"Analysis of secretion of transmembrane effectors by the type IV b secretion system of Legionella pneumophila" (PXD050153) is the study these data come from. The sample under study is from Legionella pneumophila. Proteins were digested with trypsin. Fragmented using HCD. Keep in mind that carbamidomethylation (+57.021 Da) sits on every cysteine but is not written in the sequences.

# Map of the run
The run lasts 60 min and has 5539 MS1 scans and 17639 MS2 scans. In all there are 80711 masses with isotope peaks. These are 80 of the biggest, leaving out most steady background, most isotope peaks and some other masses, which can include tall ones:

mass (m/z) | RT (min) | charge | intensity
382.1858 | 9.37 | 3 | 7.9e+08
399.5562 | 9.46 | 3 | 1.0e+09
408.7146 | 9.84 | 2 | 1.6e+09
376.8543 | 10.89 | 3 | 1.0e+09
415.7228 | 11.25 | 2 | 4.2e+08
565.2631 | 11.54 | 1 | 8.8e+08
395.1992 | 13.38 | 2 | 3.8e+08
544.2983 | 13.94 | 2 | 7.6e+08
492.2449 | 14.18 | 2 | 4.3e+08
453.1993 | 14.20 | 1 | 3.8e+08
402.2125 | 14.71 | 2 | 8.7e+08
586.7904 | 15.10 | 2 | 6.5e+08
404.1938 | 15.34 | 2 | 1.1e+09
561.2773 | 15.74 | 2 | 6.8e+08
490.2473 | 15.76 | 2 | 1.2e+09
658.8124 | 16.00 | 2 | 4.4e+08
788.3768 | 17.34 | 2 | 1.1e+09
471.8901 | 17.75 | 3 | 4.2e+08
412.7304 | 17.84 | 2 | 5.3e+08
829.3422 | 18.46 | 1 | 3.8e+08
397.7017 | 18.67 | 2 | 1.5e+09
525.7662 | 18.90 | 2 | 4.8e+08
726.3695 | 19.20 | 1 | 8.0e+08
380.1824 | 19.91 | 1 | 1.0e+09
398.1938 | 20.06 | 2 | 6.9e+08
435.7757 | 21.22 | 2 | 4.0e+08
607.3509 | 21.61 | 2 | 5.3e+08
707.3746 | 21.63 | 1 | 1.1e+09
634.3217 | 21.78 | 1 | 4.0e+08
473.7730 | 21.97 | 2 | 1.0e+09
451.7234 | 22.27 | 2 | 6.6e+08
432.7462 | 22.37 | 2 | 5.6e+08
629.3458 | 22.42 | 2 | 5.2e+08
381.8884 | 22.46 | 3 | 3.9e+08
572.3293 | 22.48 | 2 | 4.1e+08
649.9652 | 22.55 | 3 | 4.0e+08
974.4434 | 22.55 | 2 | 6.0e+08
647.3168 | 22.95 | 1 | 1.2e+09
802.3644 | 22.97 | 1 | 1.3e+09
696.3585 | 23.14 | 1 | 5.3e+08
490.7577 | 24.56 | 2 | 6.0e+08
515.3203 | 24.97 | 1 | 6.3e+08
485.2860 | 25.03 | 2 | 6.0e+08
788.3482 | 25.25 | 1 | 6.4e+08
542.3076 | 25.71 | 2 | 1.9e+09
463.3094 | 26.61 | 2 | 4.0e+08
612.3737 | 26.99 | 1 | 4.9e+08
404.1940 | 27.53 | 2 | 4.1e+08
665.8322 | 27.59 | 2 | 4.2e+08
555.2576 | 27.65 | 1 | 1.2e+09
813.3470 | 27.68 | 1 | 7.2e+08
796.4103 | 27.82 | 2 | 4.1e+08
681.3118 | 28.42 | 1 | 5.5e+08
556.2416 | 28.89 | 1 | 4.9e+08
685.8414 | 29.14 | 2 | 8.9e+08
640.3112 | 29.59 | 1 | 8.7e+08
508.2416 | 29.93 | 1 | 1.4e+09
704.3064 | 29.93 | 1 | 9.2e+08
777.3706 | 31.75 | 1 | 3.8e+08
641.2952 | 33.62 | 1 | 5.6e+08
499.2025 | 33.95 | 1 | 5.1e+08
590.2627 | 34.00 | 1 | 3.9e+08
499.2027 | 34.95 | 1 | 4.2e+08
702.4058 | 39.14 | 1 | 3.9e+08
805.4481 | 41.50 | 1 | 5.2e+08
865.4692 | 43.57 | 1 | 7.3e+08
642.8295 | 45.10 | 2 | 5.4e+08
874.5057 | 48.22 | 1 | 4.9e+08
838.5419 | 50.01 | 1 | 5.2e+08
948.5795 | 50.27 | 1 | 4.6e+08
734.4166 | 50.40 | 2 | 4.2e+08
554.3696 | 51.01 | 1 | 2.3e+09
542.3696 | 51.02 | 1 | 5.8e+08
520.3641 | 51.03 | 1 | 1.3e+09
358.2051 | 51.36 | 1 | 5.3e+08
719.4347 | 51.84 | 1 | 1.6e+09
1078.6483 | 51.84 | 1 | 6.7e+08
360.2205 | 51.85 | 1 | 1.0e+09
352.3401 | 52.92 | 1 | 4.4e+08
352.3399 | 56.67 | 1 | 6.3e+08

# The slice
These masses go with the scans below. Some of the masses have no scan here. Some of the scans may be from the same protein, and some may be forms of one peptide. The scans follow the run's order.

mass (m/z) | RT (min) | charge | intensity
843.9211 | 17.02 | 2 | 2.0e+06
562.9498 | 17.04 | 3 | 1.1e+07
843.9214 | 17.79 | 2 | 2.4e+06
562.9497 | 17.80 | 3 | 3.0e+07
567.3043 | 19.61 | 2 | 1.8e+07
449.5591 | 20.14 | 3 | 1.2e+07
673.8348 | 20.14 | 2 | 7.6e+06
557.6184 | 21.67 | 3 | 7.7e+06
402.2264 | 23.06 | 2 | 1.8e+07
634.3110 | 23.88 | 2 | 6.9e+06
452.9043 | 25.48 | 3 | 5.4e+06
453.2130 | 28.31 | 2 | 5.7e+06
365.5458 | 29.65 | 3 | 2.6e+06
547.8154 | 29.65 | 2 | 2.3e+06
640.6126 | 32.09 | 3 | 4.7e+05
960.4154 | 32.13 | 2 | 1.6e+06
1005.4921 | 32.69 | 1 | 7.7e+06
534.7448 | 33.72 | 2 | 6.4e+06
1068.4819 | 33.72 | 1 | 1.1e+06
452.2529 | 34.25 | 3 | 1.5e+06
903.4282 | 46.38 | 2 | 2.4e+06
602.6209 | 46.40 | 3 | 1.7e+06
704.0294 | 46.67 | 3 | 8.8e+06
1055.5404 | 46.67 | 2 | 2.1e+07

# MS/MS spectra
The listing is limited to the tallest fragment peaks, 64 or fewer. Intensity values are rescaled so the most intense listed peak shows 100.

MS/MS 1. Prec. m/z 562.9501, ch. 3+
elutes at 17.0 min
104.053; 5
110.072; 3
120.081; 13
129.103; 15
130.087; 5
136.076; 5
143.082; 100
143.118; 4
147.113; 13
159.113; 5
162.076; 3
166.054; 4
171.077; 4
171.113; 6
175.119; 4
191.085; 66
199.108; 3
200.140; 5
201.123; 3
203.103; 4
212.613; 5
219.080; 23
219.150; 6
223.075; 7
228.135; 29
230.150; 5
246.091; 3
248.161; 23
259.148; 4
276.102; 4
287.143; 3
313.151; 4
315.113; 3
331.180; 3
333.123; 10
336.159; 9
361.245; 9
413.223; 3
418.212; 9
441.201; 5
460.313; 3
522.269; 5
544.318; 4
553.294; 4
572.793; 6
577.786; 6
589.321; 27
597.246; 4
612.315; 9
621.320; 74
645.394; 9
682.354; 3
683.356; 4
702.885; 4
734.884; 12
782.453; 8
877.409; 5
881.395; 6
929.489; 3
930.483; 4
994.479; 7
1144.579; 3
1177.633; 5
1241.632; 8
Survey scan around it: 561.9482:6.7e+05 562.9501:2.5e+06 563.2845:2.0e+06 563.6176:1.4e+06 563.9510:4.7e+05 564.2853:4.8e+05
Assignments:
* 104.053 = immonium M
* 110.072 = immonium H
* 129.103 = y1-18
* 130.087 = y1-17
* 143.118 = int GI-28
* 147.113 = y1
* 171.113 = int GI
* 191.085 = a2
* 199.108 = int PT
* 200.140 = int QV-28
* 219.080 = b2
* 228.135 = int QV
* 230.150 = y2-18
* 246.091 = int MGG
* 248.161 = y2
* 276.102 = b3
* 313.151 = int PTN
* 315.113 = b4-18
* 333.123 = b4
* 361.245 = y3
* 460.313 = y4
* 522.269 = y9^2
* 572.793 = y10^2
* 589.321 = y11-64^2
* 597.246 = int PTNM[Oxidation]H
* 612.315 = y11-18^2
* 621.320 = y11^2
* 645.394 = y6
* 702.885 = y14-64^2
* 734.884 = y14^2
* 782.453 = y7
* 929.489 = y8
* 1144.579 = y10
* 1177.633 = y11-64
* 1241.632 = y11
Peptide call: SMGGIPTNM[Oxidation]HGQVITK (prob. 0.99)
Protein: Succinate dehydrogenase flavoprotein subunit (sdhA, Q5ZY43)

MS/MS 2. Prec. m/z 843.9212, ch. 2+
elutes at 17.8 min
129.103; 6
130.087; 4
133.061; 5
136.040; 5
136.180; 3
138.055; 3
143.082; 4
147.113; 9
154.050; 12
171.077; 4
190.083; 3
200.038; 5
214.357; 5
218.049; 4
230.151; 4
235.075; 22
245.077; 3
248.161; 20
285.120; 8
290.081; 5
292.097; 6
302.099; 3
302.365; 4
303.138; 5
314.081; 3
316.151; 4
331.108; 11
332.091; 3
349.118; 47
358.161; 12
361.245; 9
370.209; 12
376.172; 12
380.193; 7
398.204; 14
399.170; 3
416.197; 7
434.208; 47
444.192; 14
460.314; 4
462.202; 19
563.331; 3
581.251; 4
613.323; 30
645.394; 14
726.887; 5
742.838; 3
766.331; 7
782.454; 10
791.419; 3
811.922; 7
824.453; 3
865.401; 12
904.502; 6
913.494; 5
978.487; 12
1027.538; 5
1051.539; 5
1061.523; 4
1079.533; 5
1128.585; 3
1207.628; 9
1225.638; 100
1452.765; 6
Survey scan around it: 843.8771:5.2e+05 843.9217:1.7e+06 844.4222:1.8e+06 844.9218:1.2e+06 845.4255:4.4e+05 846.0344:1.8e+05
Same neutral mass as scan 1, at another charge. A modification may sit on another residue here, which would move the fragments between the two sites. Shared peaks include that scan's y1, y2, y3, y4, y6 and y7.
Assignments:
* 129.103 = y1-18
* 130.087 = y1-17
* 147.113 = y1
* 171.077 = b2-64
* 230.151 = y2-18
* 235.075 = b2
* 248.161 = y2
* 285.120 = b4-64
* 292.097 = b3
* 331.108 = b4-18
* 349.118 = b4
* 361.245 = y3
* 398.204 = b5-64
* 434.208 = a5
* 444.192 = b5-18
* 460.314 = y4
* 462.202 = b5
* 581.251 = int PTNMH
* 613.323 = y11^2
* 645.394 = y6
* 726.887 = y14^2
* 782.454 = y7
* 811.922 = prec-64^2
* 913.494 = y8
* 1027.538 = y9
* 1128.585 = y10
* 1207.628 = y11-18
* 1225.638 = y11
* 1452.765 = y14
Peptide call: SM[Oxidation]GGIPTNMHGQVITK (prob. 0.99)
Protein: Succinate dehydrogenase flavoprotein subunit (sdhA, Q5ZY43)

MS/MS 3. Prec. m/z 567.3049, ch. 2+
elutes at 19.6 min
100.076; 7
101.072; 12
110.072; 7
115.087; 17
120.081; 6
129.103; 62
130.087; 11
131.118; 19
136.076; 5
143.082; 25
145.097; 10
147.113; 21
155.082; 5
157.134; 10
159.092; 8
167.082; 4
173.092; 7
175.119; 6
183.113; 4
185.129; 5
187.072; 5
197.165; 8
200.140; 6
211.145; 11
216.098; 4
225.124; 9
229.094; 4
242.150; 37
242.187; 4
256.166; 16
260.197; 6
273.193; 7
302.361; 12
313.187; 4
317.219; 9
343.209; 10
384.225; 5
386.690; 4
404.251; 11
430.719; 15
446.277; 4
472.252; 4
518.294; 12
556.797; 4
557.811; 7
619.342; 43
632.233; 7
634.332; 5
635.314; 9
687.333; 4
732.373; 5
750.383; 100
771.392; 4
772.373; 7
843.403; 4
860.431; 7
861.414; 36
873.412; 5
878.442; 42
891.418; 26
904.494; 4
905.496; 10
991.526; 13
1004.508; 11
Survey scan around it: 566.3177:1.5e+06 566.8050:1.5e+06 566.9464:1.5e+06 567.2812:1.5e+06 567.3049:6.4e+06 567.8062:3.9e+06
Assignments:
* 101.072 = immonium Q
* 115.087 = a2
* 129.103 = y1-18
* 130.087 = y1-17
* 143.082 = b2
* 147.113 = y1
* 157.134 = int AL-28
* 185.129 = int AL
* 216.098 = int TN
* 242.150 = int LQ
* 242.187 = y2-18
* 256.166 = b3
* 260.197 = y2
* 313.187 = int ALQ
* 317.219 = y3
* 384.225 = b4
* 404.251 = y4
* 430.719 = y8-18^2
* 518.294 = y5
* 619.342 = y6
* 732.373 = y7-18
* 750.383 = y7
* 860.431 = y8-18
* 861.414 = y8-17
* 878.442 = y8
* 991.526 = y9
Peptide call: AALQMTNSGLK (prob. 0.99)
Protein: Succinate dehydrogenase flavoprotein subunit (sdhA, Q5ZY43)

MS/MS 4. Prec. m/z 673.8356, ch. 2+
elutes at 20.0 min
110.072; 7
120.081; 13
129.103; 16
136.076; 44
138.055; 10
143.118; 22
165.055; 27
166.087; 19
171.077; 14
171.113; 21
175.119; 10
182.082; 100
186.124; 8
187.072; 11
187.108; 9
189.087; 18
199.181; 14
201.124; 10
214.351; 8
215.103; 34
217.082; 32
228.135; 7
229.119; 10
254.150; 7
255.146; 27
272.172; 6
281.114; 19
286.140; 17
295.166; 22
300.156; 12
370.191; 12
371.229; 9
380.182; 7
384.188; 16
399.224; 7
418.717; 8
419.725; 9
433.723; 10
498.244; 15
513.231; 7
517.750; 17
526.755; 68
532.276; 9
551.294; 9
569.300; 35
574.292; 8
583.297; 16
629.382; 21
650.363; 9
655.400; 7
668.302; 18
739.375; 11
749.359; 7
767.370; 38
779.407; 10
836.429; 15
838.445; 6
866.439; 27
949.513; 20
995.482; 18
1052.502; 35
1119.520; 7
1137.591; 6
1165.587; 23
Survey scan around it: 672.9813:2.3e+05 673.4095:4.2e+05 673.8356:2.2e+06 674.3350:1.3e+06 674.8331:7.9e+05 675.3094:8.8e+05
Assignments:
* 110.072 = immonium H
* 136.076 = immonium Y
* 143.118 = int GL-28
* 171.113 = int GL
* 182.082 = y1
* 186.124 = int GK
* 187.072 = int EG
* 189.087 = a2
* 201.124 = int VE-28
* 217.082 = b2
* 229.119 = int VE
* 286.140 = int VEG
* 295.166 = y2
* 300.156 = int EGL
* 384.188 = b7^2
* 399.224 = int VEGL
* 433.723 = b8^2
* 498.244 = b9^2
* 513.231 = b5-18
* 517.750 = b10-18^2
* 526.755 = b10^2
* 574.292 = b11-18^2
* 583.297 = b11^2
* 668.302 = b6
* 739.375 = a7
* 749.359 = b7-18
* 767.370 = b7
* 838.445 = a8
* 866.439 = b8
* 995.482 = b9
* 1052.502 = b10
* 1137.591 = a11
* 1165.587 = b11
Peptide call: TDGKEHVVEGLY (prob. 0.99)
Protein: Succinate dehydrogenase flavoprotein subunit (sdhA, Q5ZY43)

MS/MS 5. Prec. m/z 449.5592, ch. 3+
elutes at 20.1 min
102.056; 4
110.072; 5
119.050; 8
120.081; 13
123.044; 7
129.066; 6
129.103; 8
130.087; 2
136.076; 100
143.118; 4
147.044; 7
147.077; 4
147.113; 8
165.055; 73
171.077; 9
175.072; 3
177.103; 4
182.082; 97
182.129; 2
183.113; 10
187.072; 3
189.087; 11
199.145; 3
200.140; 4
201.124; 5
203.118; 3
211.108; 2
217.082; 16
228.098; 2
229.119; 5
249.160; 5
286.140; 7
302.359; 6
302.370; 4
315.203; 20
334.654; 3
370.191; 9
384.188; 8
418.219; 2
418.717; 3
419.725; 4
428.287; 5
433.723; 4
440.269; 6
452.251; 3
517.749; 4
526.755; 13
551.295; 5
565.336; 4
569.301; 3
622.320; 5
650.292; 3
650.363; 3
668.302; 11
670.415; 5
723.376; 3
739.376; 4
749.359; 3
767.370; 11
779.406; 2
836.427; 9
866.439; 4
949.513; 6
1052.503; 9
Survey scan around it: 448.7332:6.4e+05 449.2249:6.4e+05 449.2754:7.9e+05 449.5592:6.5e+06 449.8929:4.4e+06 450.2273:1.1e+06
The same neutral mass as scan 4, at another charge and at about the same time. Shared peaks include scan 4's b6, b7, b7^2, b8, b8^2, b10, b10^2 and y1.
Assignments:
* 102.056 = immonium E
* 110.072 = immonium H
* 136.076 = immonium Y
* 182.082 = y1
* 187.072 = int EG
* 189.087 = a2
* 199.145 = int VV
* 201.124 = int VE-28
* 211.108 = int VE-18
* 217.082 = b2
* 229.119 = int VE
* 286.140 = int VEG
* 334.654 = b6^2
* 384.188 = b7^2
* 433.723 = b8^2
* 517.749 = b10-18^2
* 526.755 = b10^2
* 650.292 = b6-18
* 668.302 = b6
* 739.376 = a7
* 749.359 = b7-18
* 767.370 = b7
* 866.439 = b8
* 1052.503 = b10
Peptide call: TDGKEHVVEGLY (prob. 0.99)
Protein: Succinate dehydrogenase flavoprotein subunit (sdhA, Q5ZY43)

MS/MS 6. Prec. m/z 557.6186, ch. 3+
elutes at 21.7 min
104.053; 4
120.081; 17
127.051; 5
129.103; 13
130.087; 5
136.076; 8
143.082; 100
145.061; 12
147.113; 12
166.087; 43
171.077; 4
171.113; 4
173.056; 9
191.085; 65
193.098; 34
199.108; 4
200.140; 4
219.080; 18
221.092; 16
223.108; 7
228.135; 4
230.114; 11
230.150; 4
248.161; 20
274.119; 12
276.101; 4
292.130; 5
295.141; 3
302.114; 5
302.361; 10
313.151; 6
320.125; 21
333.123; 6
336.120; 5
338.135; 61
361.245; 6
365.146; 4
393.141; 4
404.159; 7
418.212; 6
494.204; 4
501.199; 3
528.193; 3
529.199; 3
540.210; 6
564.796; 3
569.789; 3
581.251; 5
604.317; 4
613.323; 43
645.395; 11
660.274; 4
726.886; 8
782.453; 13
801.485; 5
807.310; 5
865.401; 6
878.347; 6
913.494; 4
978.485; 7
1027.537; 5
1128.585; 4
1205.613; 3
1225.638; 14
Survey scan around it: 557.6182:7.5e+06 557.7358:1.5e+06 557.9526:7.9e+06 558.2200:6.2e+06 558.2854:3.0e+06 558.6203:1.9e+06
Relative to scan 2, the neutral mass is about 15.99 Da lighter. The peaks in common include that scan's y6, y7, y8, y9, y10, y11, y11^2 and y14^2. Shifted by that mass: that scan's b2 to 219.080, b3 to 276.101, b4 to 333.123.
Assignments:
* 104.053 = immonium M
* 129.103 = y1-18
* 130.087 = y1-17
* 147.113 = y1
* 191.085 = a2
* 219.080 = b2
* 228.135 = int GGI
* 230.150 = y2-18
* 248.161 = y2
* 276.101 = b3
* 295.141 = int PTN-18
* 313.151 = int PTN
* 333.123 = b4
* 361.245 = y3
* 564.796 = y10^2
* 581.251 = int PTNMH
* 604.317 = y11-18^2
* 613.323 = y11^2
* 645.395 = y6
* 726.886 = y14^2
* 782.453 = y7
* 913.494 = y8
* 1027.537 = y9
* 1128.585 = y10
* 1225.638 = y11
Peptide call: SMGGIPTNMHGQVITK (prob. 0.99)
Protein: Succinate dehydrogenase flavoprotein subunit (sdhA, Q5ZY43)

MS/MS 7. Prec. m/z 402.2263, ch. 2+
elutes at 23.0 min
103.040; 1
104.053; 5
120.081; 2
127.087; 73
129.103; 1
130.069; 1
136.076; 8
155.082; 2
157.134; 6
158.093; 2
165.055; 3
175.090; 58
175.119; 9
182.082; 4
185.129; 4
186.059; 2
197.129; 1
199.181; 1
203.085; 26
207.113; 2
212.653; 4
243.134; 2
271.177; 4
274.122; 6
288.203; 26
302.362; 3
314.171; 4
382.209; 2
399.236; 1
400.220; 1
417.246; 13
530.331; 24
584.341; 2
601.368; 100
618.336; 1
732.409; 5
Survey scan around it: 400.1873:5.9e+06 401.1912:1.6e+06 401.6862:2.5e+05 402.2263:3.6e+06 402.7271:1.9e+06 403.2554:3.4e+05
Assignments:
* 104.053 = immonium M
* 157.134 = int AL-28
* 158.093 = y1-17
* 175.090 = a2
* 175.119 = y1
* 185.129 = int AL
* 203.085 = b2
* 243.134 = int LE
* 271.177 = y2-17
* 274.122 = b3
* 288.203 = y2
* 314.171 = int ALE
* 399.236 = y3-18
* 400.220 = y3-17
* 417.246 = y3
* 530.331 = y4
* 584.341 = y5-17
* 601.368 = y5
* 732.409 = y6
Peptide call: AMALEIR (prob. 0.99)
Protein: Succinate dehydrogenase flavoprotein subunit (sdhA, Q5ZY43)

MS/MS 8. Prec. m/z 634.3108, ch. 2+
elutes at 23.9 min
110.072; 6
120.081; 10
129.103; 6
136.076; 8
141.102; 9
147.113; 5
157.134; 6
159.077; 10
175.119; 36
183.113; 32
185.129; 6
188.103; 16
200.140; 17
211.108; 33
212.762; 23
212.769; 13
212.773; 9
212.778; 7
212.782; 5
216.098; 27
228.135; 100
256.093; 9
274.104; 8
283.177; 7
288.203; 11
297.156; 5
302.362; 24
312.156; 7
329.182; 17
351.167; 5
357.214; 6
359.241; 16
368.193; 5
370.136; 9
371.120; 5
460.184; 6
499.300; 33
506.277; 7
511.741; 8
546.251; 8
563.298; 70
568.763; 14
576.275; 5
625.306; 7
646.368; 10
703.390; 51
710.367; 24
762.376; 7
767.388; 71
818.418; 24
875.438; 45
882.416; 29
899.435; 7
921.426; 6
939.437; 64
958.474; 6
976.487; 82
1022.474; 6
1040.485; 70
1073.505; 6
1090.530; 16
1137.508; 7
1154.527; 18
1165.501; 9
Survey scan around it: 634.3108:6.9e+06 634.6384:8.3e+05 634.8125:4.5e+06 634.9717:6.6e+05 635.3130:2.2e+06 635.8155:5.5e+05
Assignments:
* 120.081 = immonium F
* 157.134 = int AL-28
* 159.077 = int TG
* 175.119 = y1
* 185.129 = int AL
* 188.103 = int NT-28
* 200.140 = a2
* 211.108 = b2-17
* 216.098 = int NT
* 228.135 = b2
* 256.093 = int TGD-18
* 274.104 = int TGD
* 288.203 = y2
* 312.156 = b3-17
* 329.182 = b3
* 359.241 = y3
* 368.193 = b4-18
* 499.300 = y5-64
* 506.277 = y4
* 511.741 = y10-18^2
* 563.298 = y5
* 568.763 = y11-18^2
* 625.306 = prec-18^2
* 646.368 = y6-64
* 703.390 = y7-64
* 710.367 = y6
* 767.388 = y7
* 818.418 = y8-64
* 875.438 = y9-64
* 882.416 = y8
* 921.426 = y9-18
* 939.437 = y9
* 976.487 = y10-64
* 1022.474 = y10-18
* 1040.485 = y10
* 1090.530 = y11-64
* 1137.508 = y11-17
* 1154.527 = y11
Peptide call: INTGDGFGM[Oxidation]ALR (prob. 0.99)
Protein: Succinate dehydrogenase flavoprotein subunit (sdhA, Q5ZY43)

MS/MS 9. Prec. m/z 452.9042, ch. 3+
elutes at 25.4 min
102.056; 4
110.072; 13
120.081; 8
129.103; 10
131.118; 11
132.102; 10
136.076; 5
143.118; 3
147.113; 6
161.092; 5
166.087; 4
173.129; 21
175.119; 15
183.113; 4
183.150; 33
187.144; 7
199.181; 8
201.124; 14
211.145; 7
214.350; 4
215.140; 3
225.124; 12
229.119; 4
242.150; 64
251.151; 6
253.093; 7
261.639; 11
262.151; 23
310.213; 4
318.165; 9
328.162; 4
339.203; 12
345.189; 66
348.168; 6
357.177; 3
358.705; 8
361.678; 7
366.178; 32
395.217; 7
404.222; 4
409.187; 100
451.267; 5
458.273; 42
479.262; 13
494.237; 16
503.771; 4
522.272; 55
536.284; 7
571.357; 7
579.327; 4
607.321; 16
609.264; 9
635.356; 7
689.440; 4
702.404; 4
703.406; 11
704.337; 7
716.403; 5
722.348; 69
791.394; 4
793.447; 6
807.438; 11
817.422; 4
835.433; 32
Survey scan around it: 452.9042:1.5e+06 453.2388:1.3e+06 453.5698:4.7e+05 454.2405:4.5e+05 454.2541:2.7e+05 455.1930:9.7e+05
Assignments:
* 110.072 = immonium H
* 175.119 = y1
* 201.124 = a2
* 229.119 = b2
* 242.150 = int LGA
* 251.151 = int HL
* 253.093 = int DH
* 261.639 = y4^2
* 262.151 = y2
* 345.189 = y3-64
* 348.168 = b3-18
* 357.177 = int LGAD
* 361.678 = b7^2
* 366.178 = b3
* 409.187 = y3
* 451.267 = a4
* 458.273 = y4-64
* 479.262 = b4
* 522.272 = y4
* 536.284 = b5
* 571.357 = y5-64
* 579.327 = a6
* 607.321 = b6
* 635.356 = y5
* 704.337 = b7-18
* 722.348 = b7
* 807.438 = a8
* 817.422 = b8-18
* 835.433 = b8
Peptide call: LDHLGADLIM[Oxidation]SR (prob. 0.99)
Protein: Succinate dehydrogenase flavoprotein subunit (sdhA, Q5ZY43)

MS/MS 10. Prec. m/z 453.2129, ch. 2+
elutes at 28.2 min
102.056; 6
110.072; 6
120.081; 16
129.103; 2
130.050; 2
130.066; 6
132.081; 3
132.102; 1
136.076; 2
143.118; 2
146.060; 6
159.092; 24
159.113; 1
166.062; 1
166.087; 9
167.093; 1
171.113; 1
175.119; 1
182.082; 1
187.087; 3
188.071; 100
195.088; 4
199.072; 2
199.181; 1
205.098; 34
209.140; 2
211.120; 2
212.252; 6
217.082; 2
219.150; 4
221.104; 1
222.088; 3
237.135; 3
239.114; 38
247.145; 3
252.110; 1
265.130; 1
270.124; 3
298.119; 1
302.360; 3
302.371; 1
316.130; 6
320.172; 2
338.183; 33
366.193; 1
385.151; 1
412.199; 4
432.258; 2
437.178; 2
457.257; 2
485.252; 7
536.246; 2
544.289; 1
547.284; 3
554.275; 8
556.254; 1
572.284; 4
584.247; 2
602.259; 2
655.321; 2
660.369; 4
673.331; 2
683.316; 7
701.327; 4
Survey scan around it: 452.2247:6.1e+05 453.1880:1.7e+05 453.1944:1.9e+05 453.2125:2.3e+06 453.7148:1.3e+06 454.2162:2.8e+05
Assignments:
* 102.056 = immonium E
* 110.072 = immonium H
* 120.081 = immonium F
* 159.092 = immonium W
* 187.087 = y1-18
* 199.072 = int SE-18
* 205.098 = y1
* 209.140 = int HV-28
* 211.120 = a2
* 217.082 = int SE
* 219.150 = int VF-28
* 221.104 = b2-18
* 237.135 = int HV
* 239.114 = b2
* 247.145 = int VF
* 316.130 = y2-18
* 320.172 = b3-18
* 338.183 = b3
* 457.257 = a4
* 485.252 = b4
* 544.289 = a5
* 554.275 = b5-18
* 572.284 = b5
* 673.331 = a6
* 683.316 = b6-18
* 701.327 = b6
Peptide call: THVFSEW (prob. 0.98)
Protein: Succinate dehydrogenase flavoprotein subunit (sdhA, Q5ZY43)

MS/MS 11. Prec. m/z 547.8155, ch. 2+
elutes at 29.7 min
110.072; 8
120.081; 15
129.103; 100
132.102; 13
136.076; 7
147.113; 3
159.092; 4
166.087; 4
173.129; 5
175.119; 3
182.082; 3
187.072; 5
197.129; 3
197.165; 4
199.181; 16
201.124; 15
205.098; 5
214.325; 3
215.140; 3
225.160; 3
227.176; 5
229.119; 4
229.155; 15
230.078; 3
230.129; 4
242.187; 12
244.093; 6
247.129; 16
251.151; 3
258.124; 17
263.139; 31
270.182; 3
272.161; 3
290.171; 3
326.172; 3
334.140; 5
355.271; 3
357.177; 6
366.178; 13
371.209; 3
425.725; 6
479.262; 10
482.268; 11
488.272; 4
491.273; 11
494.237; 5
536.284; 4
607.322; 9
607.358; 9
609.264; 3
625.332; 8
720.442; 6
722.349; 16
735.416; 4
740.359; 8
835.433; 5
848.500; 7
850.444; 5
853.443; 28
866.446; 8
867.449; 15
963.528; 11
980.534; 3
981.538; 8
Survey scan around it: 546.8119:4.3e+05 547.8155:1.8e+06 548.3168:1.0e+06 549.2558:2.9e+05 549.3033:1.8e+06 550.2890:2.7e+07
Assignments:
* 110.072 = immonium H
* 132.102 = y1
* 225.160 = b2-17
* 229.119 = y2-18
* 242.187 = b2
* 244.093 = int GAD
* 247.129 = y2
* 355.271 = b3
* 357.177 = y4-18
* 366.178 = int LDH
* 479.262 = int LDHL
* 482.268 = b9^2
* 488.272 = y5
* 491.273 = y9^2
* 607.322 = y6-18
* 607.358 = b5
* 625.332 = y6
* 720.442 = b6
* 722.349 = y7-18
* 740.359 = y7
* 835.433 = y8-18
* 848.500 = b8
* 853.443 = y8
* 963.528 = b9
* 981.538 = y9
Peptide call: LKLDHLGADL (prob. 0.99)
Protein: Succinate dehydrogenase flavoprotein subunit (sdhA, Q5ZY43)

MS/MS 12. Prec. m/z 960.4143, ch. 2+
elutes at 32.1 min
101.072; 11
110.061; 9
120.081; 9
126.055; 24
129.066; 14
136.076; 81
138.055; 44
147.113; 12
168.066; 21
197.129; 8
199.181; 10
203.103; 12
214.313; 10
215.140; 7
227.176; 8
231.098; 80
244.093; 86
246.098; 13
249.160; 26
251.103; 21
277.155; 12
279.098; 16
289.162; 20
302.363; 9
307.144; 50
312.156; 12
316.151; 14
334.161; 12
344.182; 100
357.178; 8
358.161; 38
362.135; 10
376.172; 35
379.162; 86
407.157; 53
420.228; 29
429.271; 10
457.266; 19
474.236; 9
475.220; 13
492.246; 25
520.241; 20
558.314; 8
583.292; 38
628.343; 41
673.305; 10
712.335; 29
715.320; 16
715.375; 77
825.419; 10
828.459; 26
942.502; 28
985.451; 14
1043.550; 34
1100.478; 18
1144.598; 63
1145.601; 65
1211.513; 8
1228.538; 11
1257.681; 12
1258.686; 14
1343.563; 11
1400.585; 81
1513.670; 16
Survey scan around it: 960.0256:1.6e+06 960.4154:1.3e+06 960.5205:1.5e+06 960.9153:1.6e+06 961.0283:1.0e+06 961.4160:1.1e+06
Assignments:
* 101.072 = a2
* 129.066 = b2
* 136.076 = immonium Y
* 147.113 = y1
* 244.093 = b3
* 307.144 = y2
* 379.162 = a4
* 407.157 = b4
* 420.228 = y3
* 492.246 = a5
* 520.241 = b5
* 583.292 = y4
* 712.335 = y5
* 825.419 = y6
* 985.451 = y7
* 1100.478 = y8
* 1211.513 = y9-17
* 1228.538 = y9
* 1343.563 = y10
* 1400.585 = y11
* 1513.670 = y12
Peptide call: GADYIGDQDCIEYLCK (prob. 0.99)
Protein: Succinate dehydrogenase flavoprotein subunit (sdhA, Q5ZY43)

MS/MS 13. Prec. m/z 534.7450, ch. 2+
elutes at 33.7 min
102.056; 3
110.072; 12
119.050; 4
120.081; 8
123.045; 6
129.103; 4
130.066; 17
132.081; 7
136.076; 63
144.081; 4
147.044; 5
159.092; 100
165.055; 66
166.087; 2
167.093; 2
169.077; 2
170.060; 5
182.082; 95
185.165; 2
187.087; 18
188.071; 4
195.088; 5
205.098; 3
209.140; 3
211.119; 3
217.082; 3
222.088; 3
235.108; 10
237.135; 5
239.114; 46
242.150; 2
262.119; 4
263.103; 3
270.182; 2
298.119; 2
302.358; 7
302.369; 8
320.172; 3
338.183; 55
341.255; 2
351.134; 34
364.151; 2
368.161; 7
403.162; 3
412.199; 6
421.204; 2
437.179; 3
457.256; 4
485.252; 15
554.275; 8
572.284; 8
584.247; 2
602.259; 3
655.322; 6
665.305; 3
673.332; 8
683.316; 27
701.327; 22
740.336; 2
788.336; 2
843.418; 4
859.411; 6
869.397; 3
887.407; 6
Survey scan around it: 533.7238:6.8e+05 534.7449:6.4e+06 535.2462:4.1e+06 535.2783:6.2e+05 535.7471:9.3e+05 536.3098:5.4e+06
Compared with scan 10, this peptide measures about 163.06 Da heavier. The peaks in common include scan 10's b2, b3, b4, b5 and b6. Moved by the same mass: that scan's y1 to 368.161 (y2 here).
Assignments:
* 102.056 = immonium E
* 110.072 = immonium H
* 120.081 = immonium F
* 136.076 = immonium Y
* 159.092 = immonium W
* 182.082 = y1
* 209.140 = int HV-28
* 211.119 = a2
* 217.082 = int SE
* 235.108 = int FS
* 237.135 = int HV
* 239.114 = b2
* 320.172 = b3-18
* 338.183 = b3
* 364.151 = int FSE
* 368.161 = y2
* 403.162 = int SEW
* 457.256 = a4
* 485.252 = b4
* 554.275 = b5-18
* 572.284 = b5
* 673.332 = a6
* 683.316 = b6-18
* 701.327 = b6
* 859.411 = a7
* 869.397 = b7-18
* 887.407 = b7
Peptide call: THVFSEWY (prob. 0.99)
Protein: Succinate dehydrogenase flavoprotein subunit (sdhA, Q5ZY43)

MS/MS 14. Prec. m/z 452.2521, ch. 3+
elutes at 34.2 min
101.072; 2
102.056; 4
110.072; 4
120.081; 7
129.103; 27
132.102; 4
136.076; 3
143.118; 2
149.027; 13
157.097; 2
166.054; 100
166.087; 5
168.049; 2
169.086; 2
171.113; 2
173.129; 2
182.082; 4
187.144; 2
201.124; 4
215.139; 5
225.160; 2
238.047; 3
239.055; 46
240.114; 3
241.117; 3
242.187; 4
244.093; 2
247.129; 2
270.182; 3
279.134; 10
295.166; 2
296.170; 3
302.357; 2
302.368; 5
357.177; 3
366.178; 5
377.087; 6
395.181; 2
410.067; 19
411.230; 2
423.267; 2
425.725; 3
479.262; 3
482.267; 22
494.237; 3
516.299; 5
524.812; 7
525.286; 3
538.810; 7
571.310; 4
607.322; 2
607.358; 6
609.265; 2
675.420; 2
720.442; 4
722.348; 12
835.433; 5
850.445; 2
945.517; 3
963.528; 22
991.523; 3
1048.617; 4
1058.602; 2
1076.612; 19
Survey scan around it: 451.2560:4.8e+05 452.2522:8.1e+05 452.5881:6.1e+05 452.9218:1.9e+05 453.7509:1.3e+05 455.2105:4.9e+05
Compared with scan 11, the neutral mass is about 260.12 Da heavier. The peaks in common include scan 11's b2, b5, b6, b9 and b9^2.
Assignments:
* 102.056 = y1-64
* 110.072 = immonium H
* 143.118 = int LG-28
* 166.054 = y1
* 171.113 = int LG
* 215.139 = y2-64
* 225.160 = b2-17
* 242.187 = b2
* 244.093 = int GAD
* 279.134 = y2
* 357.177 = int LGAD
* 366.178 = int LDH
* 479.262 = int LDHL
* 482.267 = b9^2
* 538.810 = b10^2
* 571.310 = y6-64
* 607.358 = b5
* 720.442 = b6
* 945.517 = b9-18
* 963.528 = b9
* 1048.617 = a10
* 1058.602 = b10-18
* 1076.612 = b10
Peptide call: LKLDHLGADLIM[Oxidation] (prob. 0.98)
Protein: Succinate dehydrogenase flavoprotein subunit (sdhA, Q5ZY43)

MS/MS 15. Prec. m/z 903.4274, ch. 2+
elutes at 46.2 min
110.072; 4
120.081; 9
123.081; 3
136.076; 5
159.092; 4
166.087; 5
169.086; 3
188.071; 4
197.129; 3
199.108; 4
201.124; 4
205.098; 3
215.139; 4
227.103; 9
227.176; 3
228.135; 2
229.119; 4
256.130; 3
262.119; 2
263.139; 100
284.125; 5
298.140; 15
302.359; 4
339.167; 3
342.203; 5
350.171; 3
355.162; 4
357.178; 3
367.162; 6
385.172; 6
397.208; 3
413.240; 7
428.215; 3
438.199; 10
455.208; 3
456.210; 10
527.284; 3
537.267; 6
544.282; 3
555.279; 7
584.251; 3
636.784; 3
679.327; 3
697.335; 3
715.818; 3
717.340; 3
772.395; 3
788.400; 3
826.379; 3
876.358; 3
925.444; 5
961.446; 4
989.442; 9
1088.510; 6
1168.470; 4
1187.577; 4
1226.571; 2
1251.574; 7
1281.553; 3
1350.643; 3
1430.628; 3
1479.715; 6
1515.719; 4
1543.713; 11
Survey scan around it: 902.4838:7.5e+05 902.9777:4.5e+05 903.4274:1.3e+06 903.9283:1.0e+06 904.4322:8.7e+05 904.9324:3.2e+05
Assignments:
* 110.072 = immonium H
* 120.081 = immonium F
* 136.076 = immonium Y
* 166.087 = y1
* 199.108 = int PE-28
* 227.103 = int PE
* 228.135 = a3
* 256.130 = b3
* 263.139 = y2
* 284.125 = int GPE
* 298.140 = int PEA
* 355.162 = int GPEA
* 357.178 = a4
* 367.162 = b4-18
* 385.172 = b4
* 397.208 = int PEAV
* 428.215 = a5
* 438.199 = b5-18
* 455.208 = int HM[Oxidation]GL
* 456.210 = b5
* 527.284 = a6
* 537.267 = b6-18
* 555.279 = b6
* 715.818 = b13^2
* 717.340 = y6
* 1088.510 = y9
* 1187.577 = y10-64
* 1226.571 = b11
* 1251.574 = y10
* 1350.643 = y11
* 1430.628 = b13
* 1479.715 = b14-64
* 1515.719 = a14
* 1543.713 = b14
Peptide call: TGPEAVYELEHM[Oxidation]GLPF (prob. 0.99)
Protein: Succinate dehydrogenase flavoprotein subunit (sdhA, Q5ZY43)

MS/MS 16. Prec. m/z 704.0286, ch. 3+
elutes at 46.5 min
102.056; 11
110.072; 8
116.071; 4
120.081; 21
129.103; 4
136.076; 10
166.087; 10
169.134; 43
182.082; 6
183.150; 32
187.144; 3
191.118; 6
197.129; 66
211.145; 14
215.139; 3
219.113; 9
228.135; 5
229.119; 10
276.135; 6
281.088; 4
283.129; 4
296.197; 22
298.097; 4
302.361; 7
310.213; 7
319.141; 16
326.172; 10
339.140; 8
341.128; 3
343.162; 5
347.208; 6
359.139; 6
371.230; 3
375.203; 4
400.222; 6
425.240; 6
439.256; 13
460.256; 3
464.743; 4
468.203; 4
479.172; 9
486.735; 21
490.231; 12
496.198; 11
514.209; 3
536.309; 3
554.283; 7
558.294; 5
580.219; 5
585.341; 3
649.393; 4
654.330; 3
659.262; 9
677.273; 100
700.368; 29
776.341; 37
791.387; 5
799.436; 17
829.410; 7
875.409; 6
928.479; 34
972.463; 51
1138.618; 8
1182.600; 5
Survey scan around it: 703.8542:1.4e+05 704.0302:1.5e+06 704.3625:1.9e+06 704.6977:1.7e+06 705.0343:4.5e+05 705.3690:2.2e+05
Assignments:
* 102.056 = immonium E
* 110.072 = immonium H
* 120.081 = immonium F
* 136.076 = immonium Y
* 169.134 = int PV-28
* 182.082 = y1
* 183.150 = int PI-28
* 191.118 = a2
* 197.129 = int PV
* 211.145 = int PI
* 219.113 = b2
* 228.135 = int AGV
* 229.119 = int VE
* 276.135 = b3
* 296.197 = int PVV
* 298.097 = int CH
* 310.213 = int PIV
* 319.141 = y2
* 326.172 = int DPI
* 339.140 = y5^2
* 341.128 = int PTC-18
* 343.162 = int AGVD
* 347.208 = a4
* 359.139 = int PTC
* 375.203 = b4
* 425.240 = int VDPI
* 439.256 = int PIVE
* 479.172 = y3
* 486.735 = y8^2
* 490.231 = b5
* 496.198 = int PTCH
* 536.309 = int PIVEP
* 580.219 = y4
* 649.393 = int PIVEPI
* 654.330 = int PVVPTC
* 659.262 = y5-18
* 677.273 = y5
* 700.368 = b7
* 776.341 = y6
* 799.436 = b8
* 875.409 = y7
* 928.479 = b9
* 972.463 = y8
* 1138.618 = b11
* 1182.600 = y10
Peptide call: FAGVDPIVEPIPVVPTCHY (prob. 0.99)
Protein: Succinate dehydrogenase flavoprotein subunit (sdhA, Q5ZY43)

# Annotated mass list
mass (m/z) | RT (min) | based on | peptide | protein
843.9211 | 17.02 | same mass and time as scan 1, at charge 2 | SMGGIPTNM[Oxidation]HGQVITK | sdhA
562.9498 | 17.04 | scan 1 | SMGGIPTNM[Oxidation]HGQVITK | sdhA
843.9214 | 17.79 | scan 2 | SM[Oxidation]GGIPTNMHGQVITK | sdhA
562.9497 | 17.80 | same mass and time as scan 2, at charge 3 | SM[Oxidation]GGIPTNMHGQVITK | sdhA
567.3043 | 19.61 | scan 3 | AALQMTNSGLK | sdhA
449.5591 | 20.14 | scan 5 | TDGKEHVVEGLY | sdhA
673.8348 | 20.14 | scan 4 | TDGKEHVVEGLY | sdhA
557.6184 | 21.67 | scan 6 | SMGGIPTNMHGQVITK | sdhA
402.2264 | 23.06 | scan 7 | AMALEIR | sdhA
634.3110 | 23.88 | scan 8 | INTGDGFGM[Oxidation]ALR | sdhA
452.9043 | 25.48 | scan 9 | LDHLGADLIM[Oxidation]SR | sdhA
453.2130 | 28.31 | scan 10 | THVFSEW | sdhA
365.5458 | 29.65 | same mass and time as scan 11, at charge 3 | LKLDHLGADL | sdhA
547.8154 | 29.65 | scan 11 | LKLDHLGADL | sdhA
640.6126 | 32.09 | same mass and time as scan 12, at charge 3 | GADYIGDQDCIEYLCK | sdhA
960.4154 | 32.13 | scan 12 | GADYIGDQDCIEYLCK | sdhA
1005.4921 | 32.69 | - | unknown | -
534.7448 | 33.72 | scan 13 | THVFSEWY | sdhA
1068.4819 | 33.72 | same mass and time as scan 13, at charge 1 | THVFSEWY | sdhA
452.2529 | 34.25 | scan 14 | LKLDHLGADLIM[Oxidation] | sdhA
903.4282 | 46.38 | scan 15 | TGPEAVYELEHM[Oxidation]GLPF | sdhA
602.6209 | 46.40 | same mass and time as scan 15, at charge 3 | TGPEAVYELEHM[Oxidation]GLPF | sdhA
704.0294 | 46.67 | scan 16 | FAGVDPIVEPIPVVPTCHY | sdhA
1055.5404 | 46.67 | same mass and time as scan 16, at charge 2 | FAGVDPIVEPIPVVPTCHY | sdhA

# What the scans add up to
- Scans 1, 2, 3, 4, 5, 6, 7, 8, 9, 10, 11, 12, 13, 14, 15 and 16: 13 peptides of Succinate dehydrogenase flavoprotein subunit (sdhA, Q5ZY43). These scans cover residues 22-32, 75-106, 158-165, 217-228, 292-298, 313-326 and 337-383 of its 589 residues.